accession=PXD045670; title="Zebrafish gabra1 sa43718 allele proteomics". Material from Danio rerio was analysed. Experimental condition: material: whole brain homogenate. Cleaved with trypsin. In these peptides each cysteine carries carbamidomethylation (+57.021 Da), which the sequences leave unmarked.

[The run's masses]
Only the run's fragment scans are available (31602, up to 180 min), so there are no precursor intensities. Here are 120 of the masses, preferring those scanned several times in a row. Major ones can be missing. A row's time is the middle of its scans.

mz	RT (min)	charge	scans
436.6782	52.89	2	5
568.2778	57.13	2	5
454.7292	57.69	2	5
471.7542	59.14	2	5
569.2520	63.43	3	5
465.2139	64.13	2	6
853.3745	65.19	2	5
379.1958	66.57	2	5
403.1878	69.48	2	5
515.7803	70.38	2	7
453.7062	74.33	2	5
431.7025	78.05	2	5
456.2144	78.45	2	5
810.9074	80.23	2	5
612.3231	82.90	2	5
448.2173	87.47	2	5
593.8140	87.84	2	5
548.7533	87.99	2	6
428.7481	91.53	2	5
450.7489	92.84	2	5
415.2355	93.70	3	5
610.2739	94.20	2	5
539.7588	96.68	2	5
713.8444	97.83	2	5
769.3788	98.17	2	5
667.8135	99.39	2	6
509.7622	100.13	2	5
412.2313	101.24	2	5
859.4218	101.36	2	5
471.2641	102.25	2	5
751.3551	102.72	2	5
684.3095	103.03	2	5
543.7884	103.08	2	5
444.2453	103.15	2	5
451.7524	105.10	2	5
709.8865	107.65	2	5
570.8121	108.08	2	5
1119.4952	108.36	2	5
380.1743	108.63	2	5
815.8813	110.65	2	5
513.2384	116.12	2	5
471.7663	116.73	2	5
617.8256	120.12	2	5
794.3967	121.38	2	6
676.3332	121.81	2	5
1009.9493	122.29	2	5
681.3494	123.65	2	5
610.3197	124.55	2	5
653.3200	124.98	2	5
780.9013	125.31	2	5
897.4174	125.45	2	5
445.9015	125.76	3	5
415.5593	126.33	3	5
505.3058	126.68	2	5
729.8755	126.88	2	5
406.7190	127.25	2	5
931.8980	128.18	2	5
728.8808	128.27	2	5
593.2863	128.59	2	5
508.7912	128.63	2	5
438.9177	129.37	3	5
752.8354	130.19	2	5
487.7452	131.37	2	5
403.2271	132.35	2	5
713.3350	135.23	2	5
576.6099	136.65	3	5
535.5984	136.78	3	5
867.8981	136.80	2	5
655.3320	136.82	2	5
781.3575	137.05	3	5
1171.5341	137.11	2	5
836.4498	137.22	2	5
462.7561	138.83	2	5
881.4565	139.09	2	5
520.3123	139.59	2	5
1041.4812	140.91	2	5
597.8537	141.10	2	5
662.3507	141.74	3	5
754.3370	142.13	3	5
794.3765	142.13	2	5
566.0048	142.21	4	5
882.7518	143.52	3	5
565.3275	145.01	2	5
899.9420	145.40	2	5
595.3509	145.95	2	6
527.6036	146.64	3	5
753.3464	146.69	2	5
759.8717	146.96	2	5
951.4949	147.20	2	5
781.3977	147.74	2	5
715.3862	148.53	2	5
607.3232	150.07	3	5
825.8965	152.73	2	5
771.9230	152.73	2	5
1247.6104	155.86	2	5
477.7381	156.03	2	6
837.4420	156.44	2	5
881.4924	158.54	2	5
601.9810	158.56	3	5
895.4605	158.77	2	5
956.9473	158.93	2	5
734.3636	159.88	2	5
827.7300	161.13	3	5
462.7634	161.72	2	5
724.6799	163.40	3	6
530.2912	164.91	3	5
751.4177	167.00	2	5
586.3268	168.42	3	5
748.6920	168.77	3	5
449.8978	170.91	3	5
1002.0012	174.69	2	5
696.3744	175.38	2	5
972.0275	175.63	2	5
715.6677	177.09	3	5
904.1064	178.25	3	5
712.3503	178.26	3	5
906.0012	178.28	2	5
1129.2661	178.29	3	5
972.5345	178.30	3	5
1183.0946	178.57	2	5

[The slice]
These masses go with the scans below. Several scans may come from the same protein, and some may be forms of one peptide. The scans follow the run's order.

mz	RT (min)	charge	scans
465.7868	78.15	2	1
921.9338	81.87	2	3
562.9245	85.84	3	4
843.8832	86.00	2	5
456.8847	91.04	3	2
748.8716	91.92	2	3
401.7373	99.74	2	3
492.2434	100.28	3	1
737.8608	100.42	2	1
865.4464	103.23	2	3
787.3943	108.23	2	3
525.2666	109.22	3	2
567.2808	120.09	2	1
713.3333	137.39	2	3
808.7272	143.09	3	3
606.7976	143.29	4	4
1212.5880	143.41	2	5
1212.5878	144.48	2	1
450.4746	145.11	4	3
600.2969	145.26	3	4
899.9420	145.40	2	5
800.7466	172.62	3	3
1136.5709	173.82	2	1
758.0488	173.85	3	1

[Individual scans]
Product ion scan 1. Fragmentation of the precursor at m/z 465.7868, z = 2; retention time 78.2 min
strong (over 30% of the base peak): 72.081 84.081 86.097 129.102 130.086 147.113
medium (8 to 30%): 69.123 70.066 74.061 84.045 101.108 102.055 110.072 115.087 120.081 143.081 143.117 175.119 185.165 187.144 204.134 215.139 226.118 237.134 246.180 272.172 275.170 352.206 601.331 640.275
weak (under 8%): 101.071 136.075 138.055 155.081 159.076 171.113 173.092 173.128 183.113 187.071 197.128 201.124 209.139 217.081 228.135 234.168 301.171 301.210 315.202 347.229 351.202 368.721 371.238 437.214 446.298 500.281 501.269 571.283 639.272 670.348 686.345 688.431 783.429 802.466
Labelled peaks: y1+ +K 147.113, y2+ +V 246.180, y3+ +T 347.229, y4+ +V 446.298, y7+ +NLE 802.466, y1-H2O+ 129.102, y1-NH3+ 130.086, y4-NH3++ 215.139, b2-NH3+ 226.118, a1+ 101.108, imm V 72.081, imm T 74.061, imm E-H2O 84.045, imm K-NH3 84.081, imm L/I 86.097, imm E 102.055
Sequences that fit:
1. KNLEVTVK, almost certain, 99%
Protein: Myosin, heavy polypeptide 1.1, skeletal muscle (myhz1.1, B8A568)

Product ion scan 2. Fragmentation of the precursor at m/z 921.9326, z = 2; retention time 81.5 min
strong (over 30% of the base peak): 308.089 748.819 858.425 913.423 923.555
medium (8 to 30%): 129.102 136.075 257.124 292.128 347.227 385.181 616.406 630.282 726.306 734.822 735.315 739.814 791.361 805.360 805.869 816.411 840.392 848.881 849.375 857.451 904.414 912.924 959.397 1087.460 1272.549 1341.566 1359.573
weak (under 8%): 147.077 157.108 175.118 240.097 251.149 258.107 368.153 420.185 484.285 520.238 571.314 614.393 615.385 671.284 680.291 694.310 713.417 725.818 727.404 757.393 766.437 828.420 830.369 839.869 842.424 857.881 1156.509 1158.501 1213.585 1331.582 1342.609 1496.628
Labelled peaks: y3+ +LSK 347.227, y4+ +H 484.285, y5+ +S 571.314, y11+ 1213.585, y12+ +E 1342.609, b5+ 630.282, b7+ +AE 830.369, b8+ +E 959.397, b9+ +Q 1087.460, b10+ +A 1158.501, b11+ +N 1272.549, b12+ +S 1359.573, b12++ 680.291, b13+ +H 1496.628, b13++ 748.819, b14++ +L 805.360, b15++ +S 848.881, y1-H2O+ 129.102, b12-H2O+ 1341.566, b12-H2O++ 671.284, b13-H2O++ 739.814, b15-H2O++ 839.869, a12+ 1331.582, p-H2O++ 912.924, p-NH3++ 913.423
Sequences that fit:
1. RQSEEAEEQANSHLSK, almost certain, 99%
Protein: Myosin, heavy polypeptide 1.1, skeletal muscle (myhz1.1, B8A568)

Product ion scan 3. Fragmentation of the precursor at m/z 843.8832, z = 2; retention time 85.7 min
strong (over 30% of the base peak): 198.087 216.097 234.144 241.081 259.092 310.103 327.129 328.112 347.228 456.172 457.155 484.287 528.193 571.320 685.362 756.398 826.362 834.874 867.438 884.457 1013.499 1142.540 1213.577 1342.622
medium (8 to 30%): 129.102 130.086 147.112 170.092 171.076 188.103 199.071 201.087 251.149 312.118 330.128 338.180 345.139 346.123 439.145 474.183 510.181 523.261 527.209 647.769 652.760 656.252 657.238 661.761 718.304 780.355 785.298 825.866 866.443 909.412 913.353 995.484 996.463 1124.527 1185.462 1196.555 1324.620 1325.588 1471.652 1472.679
Against scan 2, the neutral mass is about 156.10 Da lighter. The peaks in common include that scan's y3+, y4+, y5+, y11+ and y12+. Shifted by that mass: scan 2's b5+ to 474.183 (b4+ here).
Labelled peaks: y1+ +K 147.112, y2+ +S 234.144, y3+ +L 347.228, y4+ +H 484.287, y5+ +S 571.320, y6+ +N 685.362, y7+ +A 756.398, y8+ +Q 884.457, y9+ +E 1013.499, y10+ +E 1142.540, y11+ +A 1213.577, y12+ +E 1342.622, y13+ +E 1471.652, b2+ +QS 216.097, b3+ +E 345.139, b4+ +E 474.183, y1-H2O+ 129.102, y1-NH3+ 130.086, y8-H2O+ 866.443, y8-NH3+ 867.438, y9-H2O+ 995.484, y9-NH3+ 996.463, y10-H2O+ 1124.527, y11-NH3+ 1196.555, y12-H2O+ 1324.620, y12-NH3+ 1325.588, b2-H2O+ 198.087, b2-NH3+ 199.071, b3-H2O+ 327.129, b3-NH3+ 328.112, b4-H2O+ 456.172, b4-NH3+ 457.155, b5-H2O+ 527.209, b5-NH3+ 528.193, b6-H2O+ 656.252, b6-NH3+ 657.238, b7-H2O+ 785.298, b8-H2O+ 913.353, b11-H2O+ 1185.462, b12-H2O++ 661.761, b13-H2O++ 718.304, a2+ 188.103, p-H2O++ 834.874, int. EA 201.087, int. EE-H2O 241.081, int. HL 251.149, int. EE 259.092, int. EEA-H2O 312.118, int. EEA 330.128, int. SHL 338.180, int. SEE 346.123
Sequences that fit:
1. QSEEAEEQANSHLSK, almost certain, 99%
Protein: Myosin, heavy polypeptide 1.1, skeletal muscle (myhz1.1, B8A568)

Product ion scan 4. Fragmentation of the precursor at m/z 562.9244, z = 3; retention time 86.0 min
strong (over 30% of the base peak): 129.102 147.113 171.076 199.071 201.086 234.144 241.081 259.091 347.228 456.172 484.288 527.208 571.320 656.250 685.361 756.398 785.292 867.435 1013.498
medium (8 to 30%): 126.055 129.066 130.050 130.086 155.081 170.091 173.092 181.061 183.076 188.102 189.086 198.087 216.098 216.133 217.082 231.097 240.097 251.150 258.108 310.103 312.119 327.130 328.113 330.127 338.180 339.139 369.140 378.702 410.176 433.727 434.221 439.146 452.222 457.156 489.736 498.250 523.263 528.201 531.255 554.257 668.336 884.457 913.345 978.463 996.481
The same neutral mass as scan 3, in a different charge state and at about the same time. The peaks in common include scan 3's y2+, y3+, y4+, y5+, y6+, y7+, y8+ and y9+.
Labelled peaks: y1+ +K 147.113, y2+ +S 234.144, y3+ +L 347.228, y4+ +H 484.288, y5+ +S 571.320, y6+ +N 685.361, y7+ +A 756.398, y7++ 378.702, y8+ +Q 884.457, y9+ +E 1013.498, b2+ +QS 216.098, y1-H2O+ 129.102, y1-NH3+ 130.086, y2-H2O+ 216.133, y6-NH3+ 668.336, y8-NH3+ 867.435, y8-H2O++ 433.727, y8-NH3++ 434.221, y9-NH3+ 996.481, y9-H2O++ 498.250, b2-H2O+ 198.087, b2-NH3+ 199.071, b3-H2O+ 327.130, b3-NH3+ 328.113, b4-H2O+ 456.172, b4-NH3+ 457.156, b5-H2O+ 527.208, b6-H2O+ 656.250, b7-H2O+ 785.292, b8-H2O+ 913.345, a2+ 188.102, int. EA-CO 173.092, int. EA-H2O 183.076, int. SE-CO 189.086, int. EA 201.086, int. SE 217.082, int. EE-CO 231.097, int. EQ-H2O 240.097, int. EE-H2O 241.081, int. HL 251.150, int. EQ 258.108, int. EE 259.091, int. EEA-H2O 312.119, int. EEA 330.127, int. SHL 338.180, int. NSH 339.139, int. ANSH 410.176, int. NSHL 452.222
Sequences that fit:
1. QSEEAEEQANSHLSK, almost certain, 99%
Protein: Myosin, heavy polypeptide 1.1, skeletal muscle (myhz1.1, B8A568)

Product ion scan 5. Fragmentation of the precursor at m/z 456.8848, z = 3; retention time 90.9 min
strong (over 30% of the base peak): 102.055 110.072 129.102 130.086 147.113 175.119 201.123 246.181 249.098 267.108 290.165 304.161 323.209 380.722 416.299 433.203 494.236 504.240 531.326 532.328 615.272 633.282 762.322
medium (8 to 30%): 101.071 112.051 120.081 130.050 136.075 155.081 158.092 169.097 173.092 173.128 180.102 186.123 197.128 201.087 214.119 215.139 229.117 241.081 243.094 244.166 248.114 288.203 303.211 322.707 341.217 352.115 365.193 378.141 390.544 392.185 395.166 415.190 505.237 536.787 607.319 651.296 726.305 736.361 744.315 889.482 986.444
Labelled peaks: y1+ +R 175.119, y2+ +E 304.161, y3+ +E 433.203, y4+ +A 504.240, y5+ +E 633.282, y6+ +E 762.322, b3+ +VQH 365.193, b4+ +E 494.236, b5+ +L 607.319, b6+ +E 736.361, y1-NH3+ 158.092, y3-H2O+ 415.190, y5-H2O+ 615.272, y6-H2O+ 744.315, y8-H2O+ 986.444, int. QHE 395.166, imm Q 101.071, imm E 102.055, imm H 110.072
Sequences that fit:
1. VQHELEEAEER, almost certain, 99%
Protein: Myosin, heavy polypeptide 1.1, skeletal muscle (myhz1.1, B8A568)

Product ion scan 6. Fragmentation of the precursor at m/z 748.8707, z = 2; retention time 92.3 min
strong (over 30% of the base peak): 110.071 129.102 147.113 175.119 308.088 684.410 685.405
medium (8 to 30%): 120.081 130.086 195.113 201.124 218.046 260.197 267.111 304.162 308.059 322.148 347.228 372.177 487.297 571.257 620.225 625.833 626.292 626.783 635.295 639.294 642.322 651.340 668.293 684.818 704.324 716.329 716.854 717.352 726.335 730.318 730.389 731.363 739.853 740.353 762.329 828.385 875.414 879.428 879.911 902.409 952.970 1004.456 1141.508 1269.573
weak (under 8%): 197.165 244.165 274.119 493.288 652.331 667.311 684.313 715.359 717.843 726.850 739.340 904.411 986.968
Relative to scan 5, the neutral mass is about 128.09 Da heavier. Recurring here: scan 5's y1+, y2+ and y6+. Moved by the same mass: scan 5's b3+ to 493.288 (b4+ here).
Labelled peaks: y1+ +R 175.119, y2+ +E 304.162, y6+ 762.329, y7+ +L 875.414, y8+ +E 1004.456, y9+ +H 1141.508, y9++ 571.257, y10+ +Q 1269.573, y10++ 635.295, y11++ +V 684.818, b4+ 493.288, y10-H2O++ 626.292, y10-NH3++ 626.783, p-H2O++ 739.853, p-NH3++ 740.353, int. ELE 372.177, imm H 110.071
Sequences that fit:
1. KVQHELEEAEER, almost certain, 99%
Protein: Myosin, heavy polypeptide 1.1, skeletal muscle (myhz1.1, B8A568)

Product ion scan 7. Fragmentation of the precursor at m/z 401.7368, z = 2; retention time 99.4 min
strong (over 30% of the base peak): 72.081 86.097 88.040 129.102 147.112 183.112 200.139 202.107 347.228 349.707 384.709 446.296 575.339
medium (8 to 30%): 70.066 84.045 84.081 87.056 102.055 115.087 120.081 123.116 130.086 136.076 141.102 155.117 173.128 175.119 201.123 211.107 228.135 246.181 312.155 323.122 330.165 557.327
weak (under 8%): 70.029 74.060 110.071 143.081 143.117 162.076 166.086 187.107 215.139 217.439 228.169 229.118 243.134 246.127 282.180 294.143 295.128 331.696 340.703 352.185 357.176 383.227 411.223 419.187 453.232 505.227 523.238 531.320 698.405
Relative to scan 1, the neutral mass is about 128.10 Da lighter. Shared peaks include scan 1's y1+, y2+, y3+ and y4+.
Labelled peaks: y1+ +K 147.112, y2+ +V 246.181, y3+ +T 347.228, y4+ +V 446.296, y5+ +E 575.339, b2+ +NL 228.135, b3+ +E 357.176, y1-H2O+ 129.102, y1-NH3+ 130.086, y2-H2O+ 228.169, y4-NH3++ 215.139, y5-H2O+ 557.327, b2-NH3+ 211.107, a1+ 87.056, a2+ 200.139, int. VT-CO 173.128, int. VT-H2O 183.112, int. VT 201.123, int. EV 229.118, int. LE 243.134, int. EVT-H2O 312.155, int. EVT 330.165, imm V 72.081, imm T 74.060, imm E-H2O 84.045, imm K-NH3 84.081, imm L/I 86.097, imm E 102.055
Sequences that fit:
1. NLEVTVK, almost certain, 99%
Protein: Myosin, heavy polypeptide 1.1, skeletal muscle (myhz1.1, B8A568)

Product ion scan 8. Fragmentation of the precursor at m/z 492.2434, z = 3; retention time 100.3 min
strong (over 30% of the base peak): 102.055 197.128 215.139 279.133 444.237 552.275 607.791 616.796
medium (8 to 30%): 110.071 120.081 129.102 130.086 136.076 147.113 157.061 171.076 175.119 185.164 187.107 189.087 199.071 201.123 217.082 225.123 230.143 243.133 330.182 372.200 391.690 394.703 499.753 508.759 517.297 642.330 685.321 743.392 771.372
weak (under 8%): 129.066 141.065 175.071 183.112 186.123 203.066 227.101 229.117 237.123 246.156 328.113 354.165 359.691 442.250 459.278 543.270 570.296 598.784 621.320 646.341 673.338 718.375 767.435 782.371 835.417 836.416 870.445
Labelled peaks: y1+ +R 175.119, y3+ +QR 459.278, y3++ 230.143, y5++ +AE 330.182, y6++ +E 394.703, y7++ +V 444.237, y8++ +E 508.759, y9++ +S 552.275, y10++ +E 616.796, y11++ +L 673.338, b2+ +EL 243.133, y3-NH3+ 442.250, y5-NH3+ 642.330, y6-NH3+ 771.372, y7-NH3+ 870.445, y8-H2O++ 499.753, y9-H2O++ 543.270, y10-H2O++ 607.791, b2-H2O+ 225.123, b3-H2O+ 354.165, a1+ 102.055, a2+ 215.139, int. ES-CO 189.087, int. ES-H2O 199.071, int. EV-CO 201.123, int. ES 217.082, int. EV 229.117
Sequences that fit:
1. ELESEVEAEQRR, almost certain, 98%
Protein: Myosin, heavy polypeptide 1.1, skeletal muscle (myhz1.1, B8A568)

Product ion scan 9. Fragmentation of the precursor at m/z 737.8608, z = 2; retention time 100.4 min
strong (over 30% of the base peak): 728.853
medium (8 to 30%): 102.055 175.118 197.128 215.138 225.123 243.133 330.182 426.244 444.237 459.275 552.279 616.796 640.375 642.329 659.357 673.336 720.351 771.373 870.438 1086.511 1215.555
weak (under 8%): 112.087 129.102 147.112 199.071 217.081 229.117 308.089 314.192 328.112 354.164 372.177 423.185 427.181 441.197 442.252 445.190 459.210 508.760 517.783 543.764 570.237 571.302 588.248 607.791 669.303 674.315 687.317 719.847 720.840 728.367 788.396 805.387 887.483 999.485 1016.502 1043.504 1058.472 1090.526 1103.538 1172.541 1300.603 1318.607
Same neutral mass as scan 8, in a different charge state and at about the same time. Recurring here: that scan's b2+, y1+, y3+, y7++, y8++, y9++, y10++ and y11++.
Labelled peaks: y1+ +R 175.118, y3+ +QR 459.275, y5+ +AE 659.357, y6+ +E 788.396, y7+ +V 887.483, y7++ 444.237, y8+ +E 1016.502, y8++ 508.760, y9+ +S 1103.538, y9++ 552.279, y10++ +E 616.796, y11++ +L 673.336, b2+ +EL 243.133, b3+ +E 372.177, b4+ +S 459.210, b5+ +E 588.248, b6+ +V 687.317, b11+ 1300.603, y2-NH3+ 314.192, y3-NH3+ 442.252, y4-NH3+ 571.302, y5-NH3+ 642.329, y6-NH3+ 771.373, y7-NH3+ 870.438, y8-NH3+ 999.485, y9-NH3+ 1086.511, y9-NH3++ 543.764, y10-NH3+ 1215.555, y10-H2O++ 607.791, b2-H2O+ 225.123, b3-H2O+ 354.164, b4-H2O+ 441.197, b5-H2O+ 570.237, b6-H2O+ 669.303, a1+ 102.055, a2+ 215.138, p-H2O++ 728.853, int. ES-H2O 199.071, int. ES 217.081, int. EV 229.117, int. ESEV 445.190, imm R-NH3 112.087
Sequences that fit:
1. ELESEVEAEQRR, almost certain, 99%
Protein: Myosin, heavy polypeptide 1.1, skeletal muscle (myhz1.1, B8A568)

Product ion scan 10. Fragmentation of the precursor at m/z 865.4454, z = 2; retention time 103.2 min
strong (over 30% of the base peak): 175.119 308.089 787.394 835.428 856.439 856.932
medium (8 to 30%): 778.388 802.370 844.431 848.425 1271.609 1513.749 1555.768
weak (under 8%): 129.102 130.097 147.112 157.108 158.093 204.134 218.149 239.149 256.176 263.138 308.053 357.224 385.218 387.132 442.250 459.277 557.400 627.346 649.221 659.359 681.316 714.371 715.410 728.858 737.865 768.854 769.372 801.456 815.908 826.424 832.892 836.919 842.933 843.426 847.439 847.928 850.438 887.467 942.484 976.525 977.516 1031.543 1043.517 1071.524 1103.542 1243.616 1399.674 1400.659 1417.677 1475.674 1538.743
Compared with scan 9, the neutral mass is about 255.17 Da heavier. The peaks in common include that scan's y1+, y3+, y5+, y7+ and y9+. Moved by the same mass: that scan's b3+ to 627.346 (b5+ here), b4+ to 714.371 (b6+ here), b5+ to 843.426 (b7+ here), b6+ to 942.484 (b8+ here), b11+ to 1555.768 (b13+ here).
Labelled peaks: y1+ +R 175.119, y3+ +QR 459.277, y5+ +AE 659.359, y7+ +VE 887.467, y9+ +SE 1103.542, y12++ +ELE 737.865, y13++ +R 815.908, b2+ +VR 256.176, b3+ +E 385.218, b5+ +LE 627.346, b6+ +S 714.371, b7+ +E 843.426, b8+ +V 942.484, b9+ +E 1071.524, b11+ +AE 1271.609, b12+ +Q 1399.674, b13+ +R 1555.768, b13++ 778.388, y1-H2O+ 157.108, y1-NH3+ 158.093, y3-NH3+ 442.250, y12-H2O++ 728.858, b2-NH3+ 239.149, b13-NH3+ 1538.743, b13-H2O++ 769.372, a3+ 357.224, a11+ 1243.616, p-H2O++ 856.439, p-NH3++ 856.932
Sequences that fit:
1. VRELESEVEAEQRR, highly likely, 95%
Protein: Myosin, heavy polypeptide 1.1, skeletal muscle (myhz1.1, B8A568)

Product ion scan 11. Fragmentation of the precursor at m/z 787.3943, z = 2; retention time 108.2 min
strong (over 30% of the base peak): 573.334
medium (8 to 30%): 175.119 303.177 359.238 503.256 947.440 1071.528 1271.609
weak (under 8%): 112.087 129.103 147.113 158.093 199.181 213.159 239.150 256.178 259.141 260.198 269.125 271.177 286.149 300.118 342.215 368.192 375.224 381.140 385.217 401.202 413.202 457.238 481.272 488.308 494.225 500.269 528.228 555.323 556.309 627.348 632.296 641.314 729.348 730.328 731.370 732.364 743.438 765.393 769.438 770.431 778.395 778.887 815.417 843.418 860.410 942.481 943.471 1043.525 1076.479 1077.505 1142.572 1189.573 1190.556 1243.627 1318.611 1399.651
Relative to scan 10, this peptide measures about 156.10 Da lighter. The peaks in common include scan 10's b3+, b5+, b7+, b8+, b9+, b11+, b12+ and y1+. Shifted by that mass: scan 10's y3+ to 303.177 (y2+ here), y5+ to 503.256 (y4+ here), y7+ to 731.370 (y6+ here), y9+ to 947.440 (y8+ here).
Labelled peaks: y1+ +R 175.119, y2+ +Q 303.177, y4+ +AE 503.256, y5+ +E 632.296, y6+ +V 731.370, y7+ +E 860.410, y8+ +S 947.440, y9+ +E 1076.479, y10+ +L 1189.573, y11+ +E 1318.611, b2+ +VR 256.178, b3+ +E 385.217, b5+ +LE 627.348, b7+ +SE 843.418, b8+ +V 942.481, b9+ +E 1071.528, b10+ +A 1142.572, b11+ +E 1271.609, b12+ +Q 1399.651, y1-NH3+ 158.093, y2-NH3+ 286.149, y12-NH3++ 729.348, b2-NH3+ 239.150, b3-NH3+ 368.192, b4-NH3+ 481.272, b7-H2O++ 413.202, p-H2O++ 778.395, p-NH3++ 778.887, imm R-NH3 112.087
Sequences that fit:
1. VRELESEVEAEQR, almost certain, 98%
Protein: Myosin, heavy polypeptide 1.1, skeletal muscle (myhz1.1, B8A568)

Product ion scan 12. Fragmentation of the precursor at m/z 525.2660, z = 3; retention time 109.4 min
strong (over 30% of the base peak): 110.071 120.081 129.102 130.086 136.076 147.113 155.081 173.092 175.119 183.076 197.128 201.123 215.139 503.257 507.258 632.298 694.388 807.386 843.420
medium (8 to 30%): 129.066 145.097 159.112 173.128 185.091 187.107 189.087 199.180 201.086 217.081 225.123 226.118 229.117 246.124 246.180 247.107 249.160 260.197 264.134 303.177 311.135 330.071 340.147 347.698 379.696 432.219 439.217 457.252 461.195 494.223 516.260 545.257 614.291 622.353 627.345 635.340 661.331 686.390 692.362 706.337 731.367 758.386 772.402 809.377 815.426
The same neutral mass as scan 11, at another charge. Recurring here: scan 11's b5+, b7+, y1+, y2+, y4+, y5+ and y6+.
Labelled peaks: y1+ +R 175.119, y2+ +Q 303.177, y3+ +E 432.219, y4+ +A 503.257, y5+ +E 632.298, y6+ +V 731.367, b5+ 627.345, b7+ +SE 843.420, y5-H2O+ 614.291, b2-NH3++ 120.081, a7+ 815.426
Sequences that fit:
1. VRELESEVEAEQR, almost certain, 99%
Protein: Myosin, heavy polypeptide 1.1, skeletal muscle (myhz1.1, B8A568)

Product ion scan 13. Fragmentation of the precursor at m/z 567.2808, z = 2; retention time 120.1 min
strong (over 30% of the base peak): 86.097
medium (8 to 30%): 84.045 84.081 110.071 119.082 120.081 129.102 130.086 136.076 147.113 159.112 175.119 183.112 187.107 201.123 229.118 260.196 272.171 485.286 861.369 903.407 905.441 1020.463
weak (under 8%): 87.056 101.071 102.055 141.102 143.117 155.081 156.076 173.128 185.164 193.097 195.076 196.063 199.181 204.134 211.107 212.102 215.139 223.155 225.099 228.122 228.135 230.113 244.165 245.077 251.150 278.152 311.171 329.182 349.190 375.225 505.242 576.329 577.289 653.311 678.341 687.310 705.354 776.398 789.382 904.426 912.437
Labelled peaks: y1+ +K 147.113, y2+ +M 278.152, y3+ +A 349.190, y6+ +ENL 705.354, y7+ +A 776.398, y8+ +E 905.441, y9+ +D 1020.463, b2+ +LD 229.118, y1-H2O+ 129.102, y1-NH3+ 130.086, b2-H2O+ 211.107, a2+ 201.123, imm E-H2O 84.045, imm K-NH3 84.081, imm L/I 86.097, imm N 87.056, imm E 102.055
Sequences that fit:
1. LDEAENLAMK, about even, 55%
2. LDEAEQVAMK, about even, 45%
More than one peptide fits the precursor and some of the fragments.
Protein: Myosin, heavy polypeptide 1.1, skeletal muscle (myhz1.1, B8A568), if the peptide is right

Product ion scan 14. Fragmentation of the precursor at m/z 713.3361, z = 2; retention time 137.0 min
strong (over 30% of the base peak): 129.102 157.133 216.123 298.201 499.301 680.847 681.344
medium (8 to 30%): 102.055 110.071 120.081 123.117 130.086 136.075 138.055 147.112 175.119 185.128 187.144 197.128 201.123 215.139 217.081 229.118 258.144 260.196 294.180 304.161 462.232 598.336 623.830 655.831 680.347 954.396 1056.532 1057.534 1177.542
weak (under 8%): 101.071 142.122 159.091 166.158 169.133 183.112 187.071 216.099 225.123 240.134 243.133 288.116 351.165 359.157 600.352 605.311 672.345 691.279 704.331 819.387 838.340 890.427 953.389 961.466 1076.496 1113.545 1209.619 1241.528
Labelled peaks: y1+ +K 147.112, y2+ +L 260.196, y11+ 1241.528, b2+ +AI 185.128, y1-H2O+ 129.102, y1-NH3+ 130.086, y7-CH4SO+ 819.387, y8-CH4SO+ 890.427, y9-CH4SO+ 961.466, y10-CH4SO+ 1076.496, y11-CH4SO+ 1177.542, a2+ 157.133, p-H2O++ 704.331, imm E 102.055
Sequences that fit:
1. AITDAAM[+15.9949]M[+15.9949]AEELK, highly likely, 90%
Protein: Myosin, heavy polypeptide 1.1, skeletal muscle (myhz1.1, B8A568)

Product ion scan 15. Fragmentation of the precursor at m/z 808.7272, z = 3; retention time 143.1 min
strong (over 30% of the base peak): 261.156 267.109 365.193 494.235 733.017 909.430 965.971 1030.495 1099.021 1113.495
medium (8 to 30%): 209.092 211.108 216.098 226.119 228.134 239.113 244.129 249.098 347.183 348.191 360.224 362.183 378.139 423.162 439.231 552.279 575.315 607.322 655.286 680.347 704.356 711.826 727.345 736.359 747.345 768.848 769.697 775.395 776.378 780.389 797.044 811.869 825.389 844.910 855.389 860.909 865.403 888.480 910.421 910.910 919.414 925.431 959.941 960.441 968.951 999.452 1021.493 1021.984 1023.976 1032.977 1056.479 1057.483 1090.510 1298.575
Against scan 5, the neutral mass is about 1055.53 Da heavier. Recurring here: scan 5's b3+, b4+, b5+ and b6+.
Labelled peaks: y2+ +NK 261.156, y3+ +V 360.224, y5+ +SQ 575.315, y6+ +E 704.356, y7+ +A 775.395, y8+ +I 888.480, y12++ 680.347, y14++ +AE 780.389, y15++ +E 844.910, y16++ +E 909.430, y17++ +L 965.971, y18++ +E 1030.495, y19++ +H 1099.021, y19+++ 733.017, b2+ +VQ 228.134, b3+ +H 365.193, b4+ +E 494.235, b5+ +L 607.322, b6+ +E 736.359, b7+ +E 865.403, b13++ 768.848, b14++ +I 825.389, b15++ +A 860.909, b16++ +E 925.431, b17++ +S 968.951, b18++ +Q 1032.977, y2-NH3+ 244.129, y18-H2O++ 1021.493, y18-NH3++ 1021.984, y19-NH3++ 1090.510, b2-NH3+ 211.108, b3-H2O+ 347.183, b8-NH3+ 919.414, b17-H2O++ 959.941, b17-NH3++ 960.441, b18-H2O++ 1023.976, int. SQ 216.098, int. HE-CO 239.113, int. HE-H2O 249.098, int. HE 267.109
Sequences that fit:
1. VQHELEEAEERADIAESQVNK, almost certain, 99%
Protein: Myosin, heavy polypeptide 1.1, skeletal muscle (myhz1.1, B8A568)

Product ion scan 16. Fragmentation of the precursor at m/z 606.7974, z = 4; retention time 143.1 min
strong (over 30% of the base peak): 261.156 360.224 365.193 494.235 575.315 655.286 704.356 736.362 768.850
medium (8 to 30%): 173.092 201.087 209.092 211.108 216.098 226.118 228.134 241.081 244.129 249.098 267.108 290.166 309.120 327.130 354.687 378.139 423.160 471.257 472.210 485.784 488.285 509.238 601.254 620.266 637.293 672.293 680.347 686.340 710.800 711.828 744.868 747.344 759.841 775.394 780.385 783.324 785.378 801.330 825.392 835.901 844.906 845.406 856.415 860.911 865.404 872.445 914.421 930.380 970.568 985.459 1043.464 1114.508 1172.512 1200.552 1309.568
The same neutral mass as scan 15, at another charge and at about the same time. Shared peaks include scan 15's y2+, y3+, y5+, y6+, y7+, y12++, y14++ and y15++.
Labelled peaks: y2+ +NK 261.156, y3+ +V 360.224, y4+ +Q 488.285, y5+ +S 575.315, y6+ +E 704.356, y7+ +A 775.394, y12++ 680.347, y13++ +E 744.868, y14++ +A 780.385, y15++ +E 844.906, b2+ +VQ 228.134, b3+ +H 365.193, b4+ +E 494.235, b6+ +LE 736.362, b7+ +E 865.404, b13++ 768.850, b14++ +I 825.392, b15++ +A 860.911, y2-NH3+ 244.129, y4-NH3+ 471.257, y6-H2O+ 686.340, y15-H2O++ 835.901, b2-NH3+ 211.108, b13-H2O++ 759.841, int. EA-CO 173.092, int. EA 201.087, int. SQ 216.098, int. HE-H2O 249.098, int. HE 267.108, int. HELE 509.238, y15++ iso1 845.406
Sequences that fit:
1. VQHELEEAEERADIAESQVNK, almost certain, 99%
Protein: Myosin, heavy polypeptide 1.1, skeletal muscle (myhz1.1, B8A568)

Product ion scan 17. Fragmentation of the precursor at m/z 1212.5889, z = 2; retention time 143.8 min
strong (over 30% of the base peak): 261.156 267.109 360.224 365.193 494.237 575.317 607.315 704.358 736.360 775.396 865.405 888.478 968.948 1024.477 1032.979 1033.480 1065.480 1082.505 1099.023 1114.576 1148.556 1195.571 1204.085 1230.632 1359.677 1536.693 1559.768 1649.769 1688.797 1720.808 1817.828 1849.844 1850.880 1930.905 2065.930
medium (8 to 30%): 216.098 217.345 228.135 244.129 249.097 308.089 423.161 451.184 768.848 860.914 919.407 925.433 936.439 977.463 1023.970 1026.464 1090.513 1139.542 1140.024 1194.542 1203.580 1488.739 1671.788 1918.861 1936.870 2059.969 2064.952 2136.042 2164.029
The same neutral mass as scan 16, at another charge. Recurring here: scan 16's b7+, b13++, b15++, y2+, y3+, y5+, y6+ and y7+.
Labelled peaks: y2+ +NK 261.156, y3+ +V 360.224, y5+ +SQ 575.317, y6+ +E 704.358, y7+ +A 775.396, y8+ +I 888.478, y11+ +RAD 1230.632, y12+ +E 1359.677, y13+ +E 1488.739, y14+ +A 1559.768, y15+ +E 1688.797, y16+ +E 1817.828, y17+ +L 1930.905, y18+ +E 2059.969, y19++ +H 1099.023, b2+ +VQ 228.135, b3+ +H 365.193, b4+ +E 494.237, b5+ +L 607.315, b6+ +E 736.360, b7+ +E 865.405, b8+ +A 936.439, b9+ +E 1065.480, b10+ +E 1194.542, b13+ +RAD 1536.693, b13++ 768.848, b14+ +I 1649.769, b15+ +A 1720.808, b15++ 860.914, b16+ +E 1849.844, b16++ 925.433, b17+ +S 1936.870, b17++ 968.948, b18+ +Q 2064.952, b18++ 1032.979, b19+ +V 2164.029, b19++ 1082.505, b20++ +N 1139.542, y2-NH3+ 244.129, y15-NH3+ 1671.788, y19-NH3++ 1090.513, b8-NH3+ 919.407, b17-H2O+ 1918.861, b18-H2O++ 1023.970, b18-NH3++ 1024.477, p-H2O++ 1203.580, p-NH3++ 1204.085, int. SQ 216.098, int. HE-H2O 249.097, int. HE 267.109, b18++ iso1 1033.480
Sequences that fit:
1. VQHELEEAEERADIAESQVNK, almost certain, 99%
Protein: Myosin, heavy polypeptide 1.1, skeletal muscle (myhz1.1, B8A568)

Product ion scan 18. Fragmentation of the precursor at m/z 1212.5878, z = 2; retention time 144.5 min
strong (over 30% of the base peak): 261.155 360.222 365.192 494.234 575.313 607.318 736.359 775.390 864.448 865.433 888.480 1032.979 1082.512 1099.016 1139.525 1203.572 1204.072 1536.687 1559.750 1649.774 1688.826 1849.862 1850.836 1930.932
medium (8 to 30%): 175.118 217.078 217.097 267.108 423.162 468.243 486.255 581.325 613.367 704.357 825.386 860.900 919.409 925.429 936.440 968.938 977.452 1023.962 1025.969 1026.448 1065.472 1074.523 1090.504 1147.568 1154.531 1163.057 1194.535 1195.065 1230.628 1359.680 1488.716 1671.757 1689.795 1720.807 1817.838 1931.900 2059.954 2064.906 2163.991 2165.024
Same neutral mass as scan 16, in a different charge state. Shared peaks include that scan's b6+, b14++, b15++, y2+, y3+, y5+, y6+ and y7+.
Labelled peaks: y2+ +NK 261.155, y3+ +V 360.222, y5+ +SQ 575.313, y6+ +E 704.357, y7+ +A 775.390, y8+ +I 888.480, y10+ +AD 1074.523, y11+ +R 1230.628, y12+ +E 1359.680, y13+ +E 1488.716, y14+ +A 1559.750, y15+ +E 1688.826, y16+ +E 1817.838, y17+ +L 1930.932, y18+ +E 2059.954, y19++ +H 1099.016, y20++ +Q 1163.057, b3+ +VQH 365.192, b4+ +E 494.234, b5+ +L 607.318, b6+ +E 736.359, b8+ +EA 936.440, b9+ +E 1065.472, b10+ +E 1194.535, b13+ +RAD 1536.687, b14+ +I 1649.774, b14++ 825.386, b15+ +A 1720.807, b15++ 860.900, b16+ +E 1849.862, b16++ 925.429, b17++ +S 968.938, b18+ +Q 2064.906, b18++ 1032.979, b19+ +V 2163.991, b19++ 1082.512, b20++ +N 1139.525, y15-NH3+ 1671.757, y19-NH3++ 1090.504, y20-NH3++ 1154.531, b8-NH3+ 919.409, b18-H2O++ 1023.962, p-H2O++ 1203.572, p-NH3++ 1204.072, int. HE 267.108
Sequences that fit:
1. VQHELEEAEERADIAESQVNK, almost certain, 99%
Protein: Myosin, heavy polypeptide 1.1, skeletal muscle (myhz1.1, B8A568)

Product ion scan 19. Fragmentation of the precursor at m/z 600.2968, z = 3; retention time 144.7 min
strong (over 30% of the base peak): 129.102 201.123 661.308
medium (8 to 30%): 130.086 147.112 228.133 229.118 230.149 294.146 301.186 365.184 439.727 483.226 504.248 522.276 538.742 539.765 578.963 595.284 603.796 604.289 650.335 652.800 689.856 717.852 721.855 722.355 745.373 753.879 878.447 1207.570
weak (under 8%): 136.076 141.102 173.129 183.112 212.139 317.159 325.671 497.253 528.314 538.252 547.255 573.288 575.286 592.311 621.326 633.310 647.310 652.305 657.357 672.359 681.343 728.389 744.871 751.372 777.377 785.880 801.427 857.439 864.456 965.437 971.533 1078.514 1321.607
Labelled peaks: y1+ +K 147.112, y2+ +M[+15.9949] 294.146, y3+ +A 365.184, y5+ +NL 592.311, y12++ 721.855, y13++ +Q 785.880, b2+ +DL 229.118, b5+ +QHR 650.335, b5++ 325.671, b7+ +LD 878.447, b7++ 439.727, b8++ +E 504.248, b9++ +A 539.765, b10+ +E 1207.570, b10++ 604.289, b11+ +N 1321.607, b11++ 661.308, b12++ +L 717.852, y1-H2O+ 129.102, y1-NH3+ 130.086, y2-CH4SO+ 230.149, y3-CH4SO+ 301.186, y5-CH4SO+ 528.314, y6-CH4SO+ 657.357, y7-CH4SO+ 728.389, y8-CH4SO+ 857.439, y12-CH4SO++ 689.856, y13-CH4SO++ 753.879, y13-NH3++ 777.377, b5-NH3+ 633.310, b5-NH3++ 317.159, b10-H2O++ 595.284, b11-H2O++ 652.305, b11-NH3++ 652.800, a2+ 201.123, p-CH4SO+++ 578.963, int. NL 228.133, int. HRLD 522.276, y12++ iso1 722.355
Sequences that fit:
1. DLQHRLDEAENLAM[+15.9949]K, highly likely, 95%
Protein: Myosin, heavy polypeptide 1.1, skeletal muscle (myhz1.1, B8A568)

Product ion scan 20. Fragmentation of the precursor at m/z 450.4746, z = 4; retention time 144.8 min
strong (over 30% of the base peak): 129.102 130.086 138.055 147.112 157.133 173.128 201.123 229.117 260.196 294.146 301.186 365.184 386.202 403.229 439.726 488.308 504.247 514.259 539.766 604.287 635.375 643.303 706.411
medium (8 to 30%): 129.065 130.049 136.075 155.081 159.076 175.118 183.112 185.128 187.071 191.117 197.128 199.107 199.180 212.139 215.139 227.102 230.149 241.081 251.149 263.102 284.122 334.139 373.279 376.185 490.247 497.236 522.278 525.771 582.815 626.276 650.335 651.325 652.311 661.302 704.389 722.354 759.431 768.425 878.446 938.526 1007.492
Same neutral mass as scan 19, in a different charge state and at about the same time. Shared peaks include scan 19's b7++, b8++, b9++, b10++, b11++, y1+, y2+ and y3+.
Labelled peaks: y1+ +K 147.112, y2+ +M[+15.9949] 294.146, y3+ +A 365.184, b2+ +DL 229.117, b5+ +QHR 650.335, b7+ +LD 878.446, b7++ 439.726, b8+ +E 1007.492, b8++ 504.247, b9++ +A 539.766, b10++ +E 604.287, b11++ +N 661.302, y1-H2O+ 129.102, y1-NH3+ 130.086, y2-CH4SO+ 230.149, y3-CH4SO+ 301.186, a2+ 201.123, int. HRLD 522.278
Sequences that fit:
1. DLQHRLDEAENLAM[+15.9949]K, more likely than not, 70%
2. DLQHRLDEAEQVAM[+15.9949]K, less likely, 30%
More than one peptide fits the precursor and some of the fragments.
Protein: Myosin, heavy polypeptide 1.1, skeletal muscle (myhz1.1, B8A568), if the peptide is right
Probably mixed in: KGEAQEAFDILK [z=3] - y2+ 260.196, y3+ 373.279, b4+ 386.202, y4+ 488.308, b5+ 514.259, y5+ 635.375, b6+ 643.303, y6+ 706.411

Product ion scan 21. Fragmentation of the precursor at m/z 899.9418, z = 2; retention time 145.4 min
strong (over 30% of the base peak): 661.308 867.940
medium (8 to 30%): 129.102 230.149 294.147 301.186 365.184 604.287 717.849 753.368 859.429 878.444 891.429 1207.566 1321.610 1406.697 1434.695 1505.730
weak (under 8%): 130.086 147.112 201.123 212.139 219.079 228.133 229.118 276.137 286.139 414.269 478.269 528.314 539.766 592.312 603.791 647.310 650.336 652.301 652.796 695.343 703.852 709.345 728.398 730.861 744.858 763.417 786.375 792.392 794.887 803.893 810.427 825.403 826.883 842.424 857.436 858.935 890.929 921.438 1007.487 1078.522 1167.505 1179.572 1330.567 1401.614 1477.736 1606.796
Same neutral mass as scan 19, in a different charge state. Shared peaks include scan 19's b10++, b11+, b11++, b12++, y1+, y2+, y3+ and y5+.
Labelled peaks: y1+ +K 147.112, y2+ +M[+15.9949] 294.147, y3+ +A 365.184, y4+ +L 478.269, y5+ +N 592.312, y7+ +AE 792.392, y8+ +E 921.438, y14++ 842.424, b2+ +DL 229.118, b5+ +QHR 650.336, b6+ +L 763.417, b7+ +D 878.444, b8+ +E 1007.487, b9+ +A 1078.522, b9++ 539.766, b10+ +E 1207.566, b10++ 604.287, b11+ +N 1321.610, b11++ 661.308, b12+ +L 1434.695, b12++ 717.849, b13+ +A 1505.730, b13++ 753.368, b14++ +M[+15.9949] 826.883, y1-H2O+ 129.102, y1-NH3+ 130.086, y2-CH4SO+ 230.149, y2-H2O+ 276.137, y3-CH4SO+ 301.186, y4-CH4SO+ 414.269, y5-CH4SO+ 528.314, y8-CH4SO+ 857.436, y14-CH4SO++ 810.427, b11-H2O++ 652.301, b11-NH3++ 652.796, b13-NH3++ 744.858, a2+ 201.123, a10+ 1179.572, a12+ 1406.697, a13+ 1477.736, p-CH4SO++ 867.940, p-H2O++ 890.929, p-NH3++ 891.429, int. AM[+15.9949] 219.079, int. NL 228.133
Sequences that fit:
1. DLQHRLDEAENLAM[+15.9949]K, almost certain, 99%
Protein: Myosin, heavy polypeptide 1.1, skeletal muscle (myhz1.1, B8A568)

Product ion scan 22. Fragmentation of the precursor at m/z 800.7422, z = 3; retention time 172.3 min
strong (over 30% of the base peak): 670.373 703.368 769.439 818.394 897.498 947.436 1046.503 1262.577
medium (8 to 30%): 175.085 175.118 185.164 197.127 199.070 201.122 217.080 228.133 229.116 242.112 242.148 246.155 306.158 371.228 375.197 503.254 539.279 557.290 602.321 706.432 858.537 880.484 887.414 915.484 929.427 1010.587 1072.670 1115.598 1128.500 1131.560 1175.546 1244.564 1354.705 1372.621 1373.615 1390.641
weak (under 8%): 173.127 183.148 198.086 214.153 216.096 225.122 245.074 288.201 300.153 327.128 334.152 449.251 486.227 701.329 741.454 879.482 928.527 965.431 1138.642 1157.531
Labelled peaks: y1+ +R 175.118, y2+ +A 246.155, y3+ +E 375.197, y4+ +Q 503.254, y5+ +V 602.321, y6+ +T 703.368, y7+ +D 818.394, y8+ +E 947.436, y9+ +V 1046.503, y10+ +E 1175.546, y11+ +S 1262.577, y12+ +Q 1390.641, b3+ +KLE 371.228, b5+ +AD 557.290, b6+ +L 670.373, b7+ +V 769.439, b8+ +Q 897.498, b8++ 449.251, b9+ +I 1010.587, b10+ +Q 1138.642, b12+ +SE 1354.705, y4-NH3+ 486.227, y8-H2O+ 929.427, y10-H2O+ 1157.531, y11-H2O+ 1244.564, y12-H2O+ 1372.621, y12-NH3+ 1373.615, b5-H2O+ 539.279, b8-H2O+ 879.482, int. TV-CO 173.127, int. QS-H2O 198.086, int. SE-H2O 199.070, int. TV 201.122, int. QI-CO 214.153, int. QS 216.096, int. SE 217.080, int. VQ 228.133, int. DL 229.116, int. QI 242.148, int. ED 245.074, int. ADL 300.153
Sequences that fit:
1. KLEADLVQIQSEVEDTVQEAR, highly likely, 90%
Protein: Myosin, heavy polypeptide 1.1, skeletal muscle (myhz1.1, B8A568)

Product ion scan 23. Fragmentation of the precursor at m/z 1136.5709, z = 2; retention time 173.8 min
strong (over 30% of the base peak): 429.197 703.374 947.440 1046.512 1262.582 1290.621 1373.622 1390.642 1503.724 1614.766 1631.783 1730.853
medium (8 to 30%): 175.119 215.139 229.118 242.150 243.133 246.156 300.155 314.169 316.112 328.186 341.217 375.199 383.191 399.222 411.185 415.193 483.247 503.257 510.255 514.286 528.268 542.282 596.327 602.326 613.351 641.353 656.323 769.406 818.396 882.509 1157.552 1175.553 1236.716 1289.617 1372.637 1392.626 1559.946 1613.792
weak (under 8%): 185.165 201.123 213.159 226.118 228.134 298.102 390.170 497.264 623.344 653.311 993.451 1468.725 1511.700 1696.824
Against scan 22, the neutral mass is about 128.08 Da lighter. Shared peaks include that scan's y5+, y6+, y7+, y8+, y9+, y10+, y11+ and y12+. Moved by the same mass: scan 22's b6+ to 542.282 (b5+ here), b7+ to 641.353 (b6+ here), b8+ to 769.406 (b7+ here).
Labelled peaks: y1+ +R 175.119, y2+ +A 246.156, y3+ +E 375.199, y4+ +Q 503.257, y5+ +V 602.326, y6+ +T 703.374, y7+ +D 818.396, y8+ +E 947.440, y9+ +V 1046.512, y10+ +E 1175.553, y11+ +S 1262.582, y12+ +Q 1390.642, y13+ +I 1503.724, y14+ +Q 1631.783, y15+ +V 1730.853, b2+ +LE 243.133, b3+ +A 314.169, b4+ +D 429.197, b5+ +L 542.282, b6+ +V 641.353, b7+ +Q 769.406, y10-H2O+ 1157.552, y12-H2O+ 1372.637, y12-NH3+ 1373.622, y14-H2O+ 1613.792, y14-NH3+ 1614.766, b4-H2O+ 411.185, b6-H2O+ 623.344, a2+ 215.139, a5+ 514.286, a6+ 613.351, int. LV-CO 185.165, int. TV 201.123, int. LV 213.159, int. VQ 228.134, int. DL 229.118, int. QI 242.150, int. EAD-H2O 298.102, int. ADL 300.155, int. EAD 316.112, int. DLV 328.186, int. LVQ 341.217, int. ADLV 399.222
Sequences that fit:
1. LEADLVQIQSEVEDTVQEAR, almost certain, 99%
Protein: Myosin, heavy polypeptide 1.1, skeletal muscle (myhz1.1, B8A568)

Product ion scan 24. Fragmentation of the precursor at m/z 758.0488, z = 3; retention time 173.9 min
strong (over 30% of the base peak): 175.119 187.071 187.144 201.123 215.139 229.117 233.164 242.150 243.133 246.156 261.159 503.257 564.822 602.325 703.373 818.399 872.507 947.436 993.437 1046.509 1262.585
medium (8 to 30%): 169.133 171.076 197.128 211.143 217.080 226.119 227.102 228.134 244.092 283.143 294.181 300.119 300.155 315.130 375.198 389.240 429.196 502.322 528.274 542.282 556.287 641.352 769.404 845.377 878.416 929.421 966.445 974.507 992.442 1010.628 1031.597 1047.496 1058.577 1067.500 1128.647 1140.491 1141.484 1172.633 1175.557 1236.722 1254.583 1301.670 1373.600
Same neutral mass as scan 23, in a different charge state and at about the same time. Shared peaks include scan 23's y4+, y5+, y6+, y7+, y8+, y9+, y10+ and y11+.
Labelled peaks: y1+ +R 175.119, y2+ +A 246.156, y3+ +E 375.198, y4+ +Q 503.257, y5+ +V 602.325, y6+ +T 703.373, y7+ +D 818.399, y8+ +E 947.436, y9+ +V 1046.509, y10+ +E 1175.557, y11+ +S 1262.585, b2+ +LE 243.133, b4+ +AD 429.196, b5+ +L 542.282, b6+ +V 641.352, b7+ +Q 769.404, a2+ 215.139, int. AD 187.071, int. TV 201.123, int. SE 217.080, int. VQ 228.134, int. DL 229.117, int. QI 242.150, int. ADL 300.155
Sequences that fit:
1. LEADLVQIQSEVEDTVQEAR, almost certain, 99%
Protein: Myosin, heavy polypeptide 1.1, skeletal muscle (myhz1.1, B8A568)

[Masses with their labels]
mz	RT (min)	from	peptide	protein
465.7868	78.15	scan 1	KNLEVTVK	myhz1.1
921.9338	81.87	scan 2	RQSEEAEEQANSHLSK	myhz1.1
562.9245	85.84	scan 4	QSEEAEEQANSHLSK	myhz1.1
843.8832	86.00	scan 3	QSEEAEEQANSHLSK	myhz1.1
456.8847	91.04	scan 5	VQHELEEAEER	myhz1.1
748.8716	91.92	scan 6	KVQHELEEAEER	myhz1.1
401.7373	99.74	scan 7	NLEVTVK	myhz1.1
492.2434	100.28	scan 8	ELESEVEAEQRR	myhz1.1
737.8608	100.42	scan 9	ELESEVEAEQRR	myhz1.1
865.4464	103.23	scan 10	VRELESEVEAEQRR	myhz1.1
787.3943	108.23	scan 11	VRELESEVEAEQR	myhz1.1
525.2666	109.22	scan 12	VRELESEVEAEQR	myhz1.1
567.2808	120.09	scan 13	LDEAENLAMK (uncertain)	myhz1.1, if the peptide is right
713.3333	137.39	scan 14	AITDAAM[+15.9949]M[+15.9949]AEELK	myhz1.1
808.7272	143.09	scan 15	VQHELEEAEERADIAESQVNK	myhz1.1
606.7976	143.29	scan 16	VQHELEEAEERADIAESQVNK	myhz1.1
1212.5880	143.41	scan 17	VQHELEEAEERADIAESQVNK	myhz1.1
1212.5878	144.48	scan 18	VQHELEEAEERADIAESQVNK	myhz1.1
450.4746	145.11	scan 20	DLQHRLDEAENLAM[+15.9949]K (uncertain)	myhz1.1, if the peptide is right
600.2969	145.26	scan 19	DLQHRLDEAENLAM[+15.9949]K	myhz1.1
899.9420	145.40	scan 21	DLQHRLDEAENLAM[+15.9949]K	myhz1.1
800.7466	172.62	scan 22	KLEADLVQIQSEVEDTVQEAR	myhz1.1
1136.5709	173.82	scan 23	LEADLVQIQSEVEDTVQEAR	myhz1.1
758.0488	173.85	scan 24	LEADLVQIQSEVEDTVQEAR	myhz1.1

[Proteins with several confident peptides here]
- Scans 1, 2, 3, 4, 5, 6, 7, 8, 9, 10, 11, 12, 14, 15, 16, 17, 18, 19, 21, 22, 23 and 24: 14 peptides of Myosin, heavy polypeptide 1.1, skeletal muscle (myhz1.1, B8A568). These scans cover residues 1731-1751, 1760-1772, 1786-1808, 1821-1834, 1882-1897 and 1900-1921 of its 1937 residues. Scans 13 and 20 may belong here too.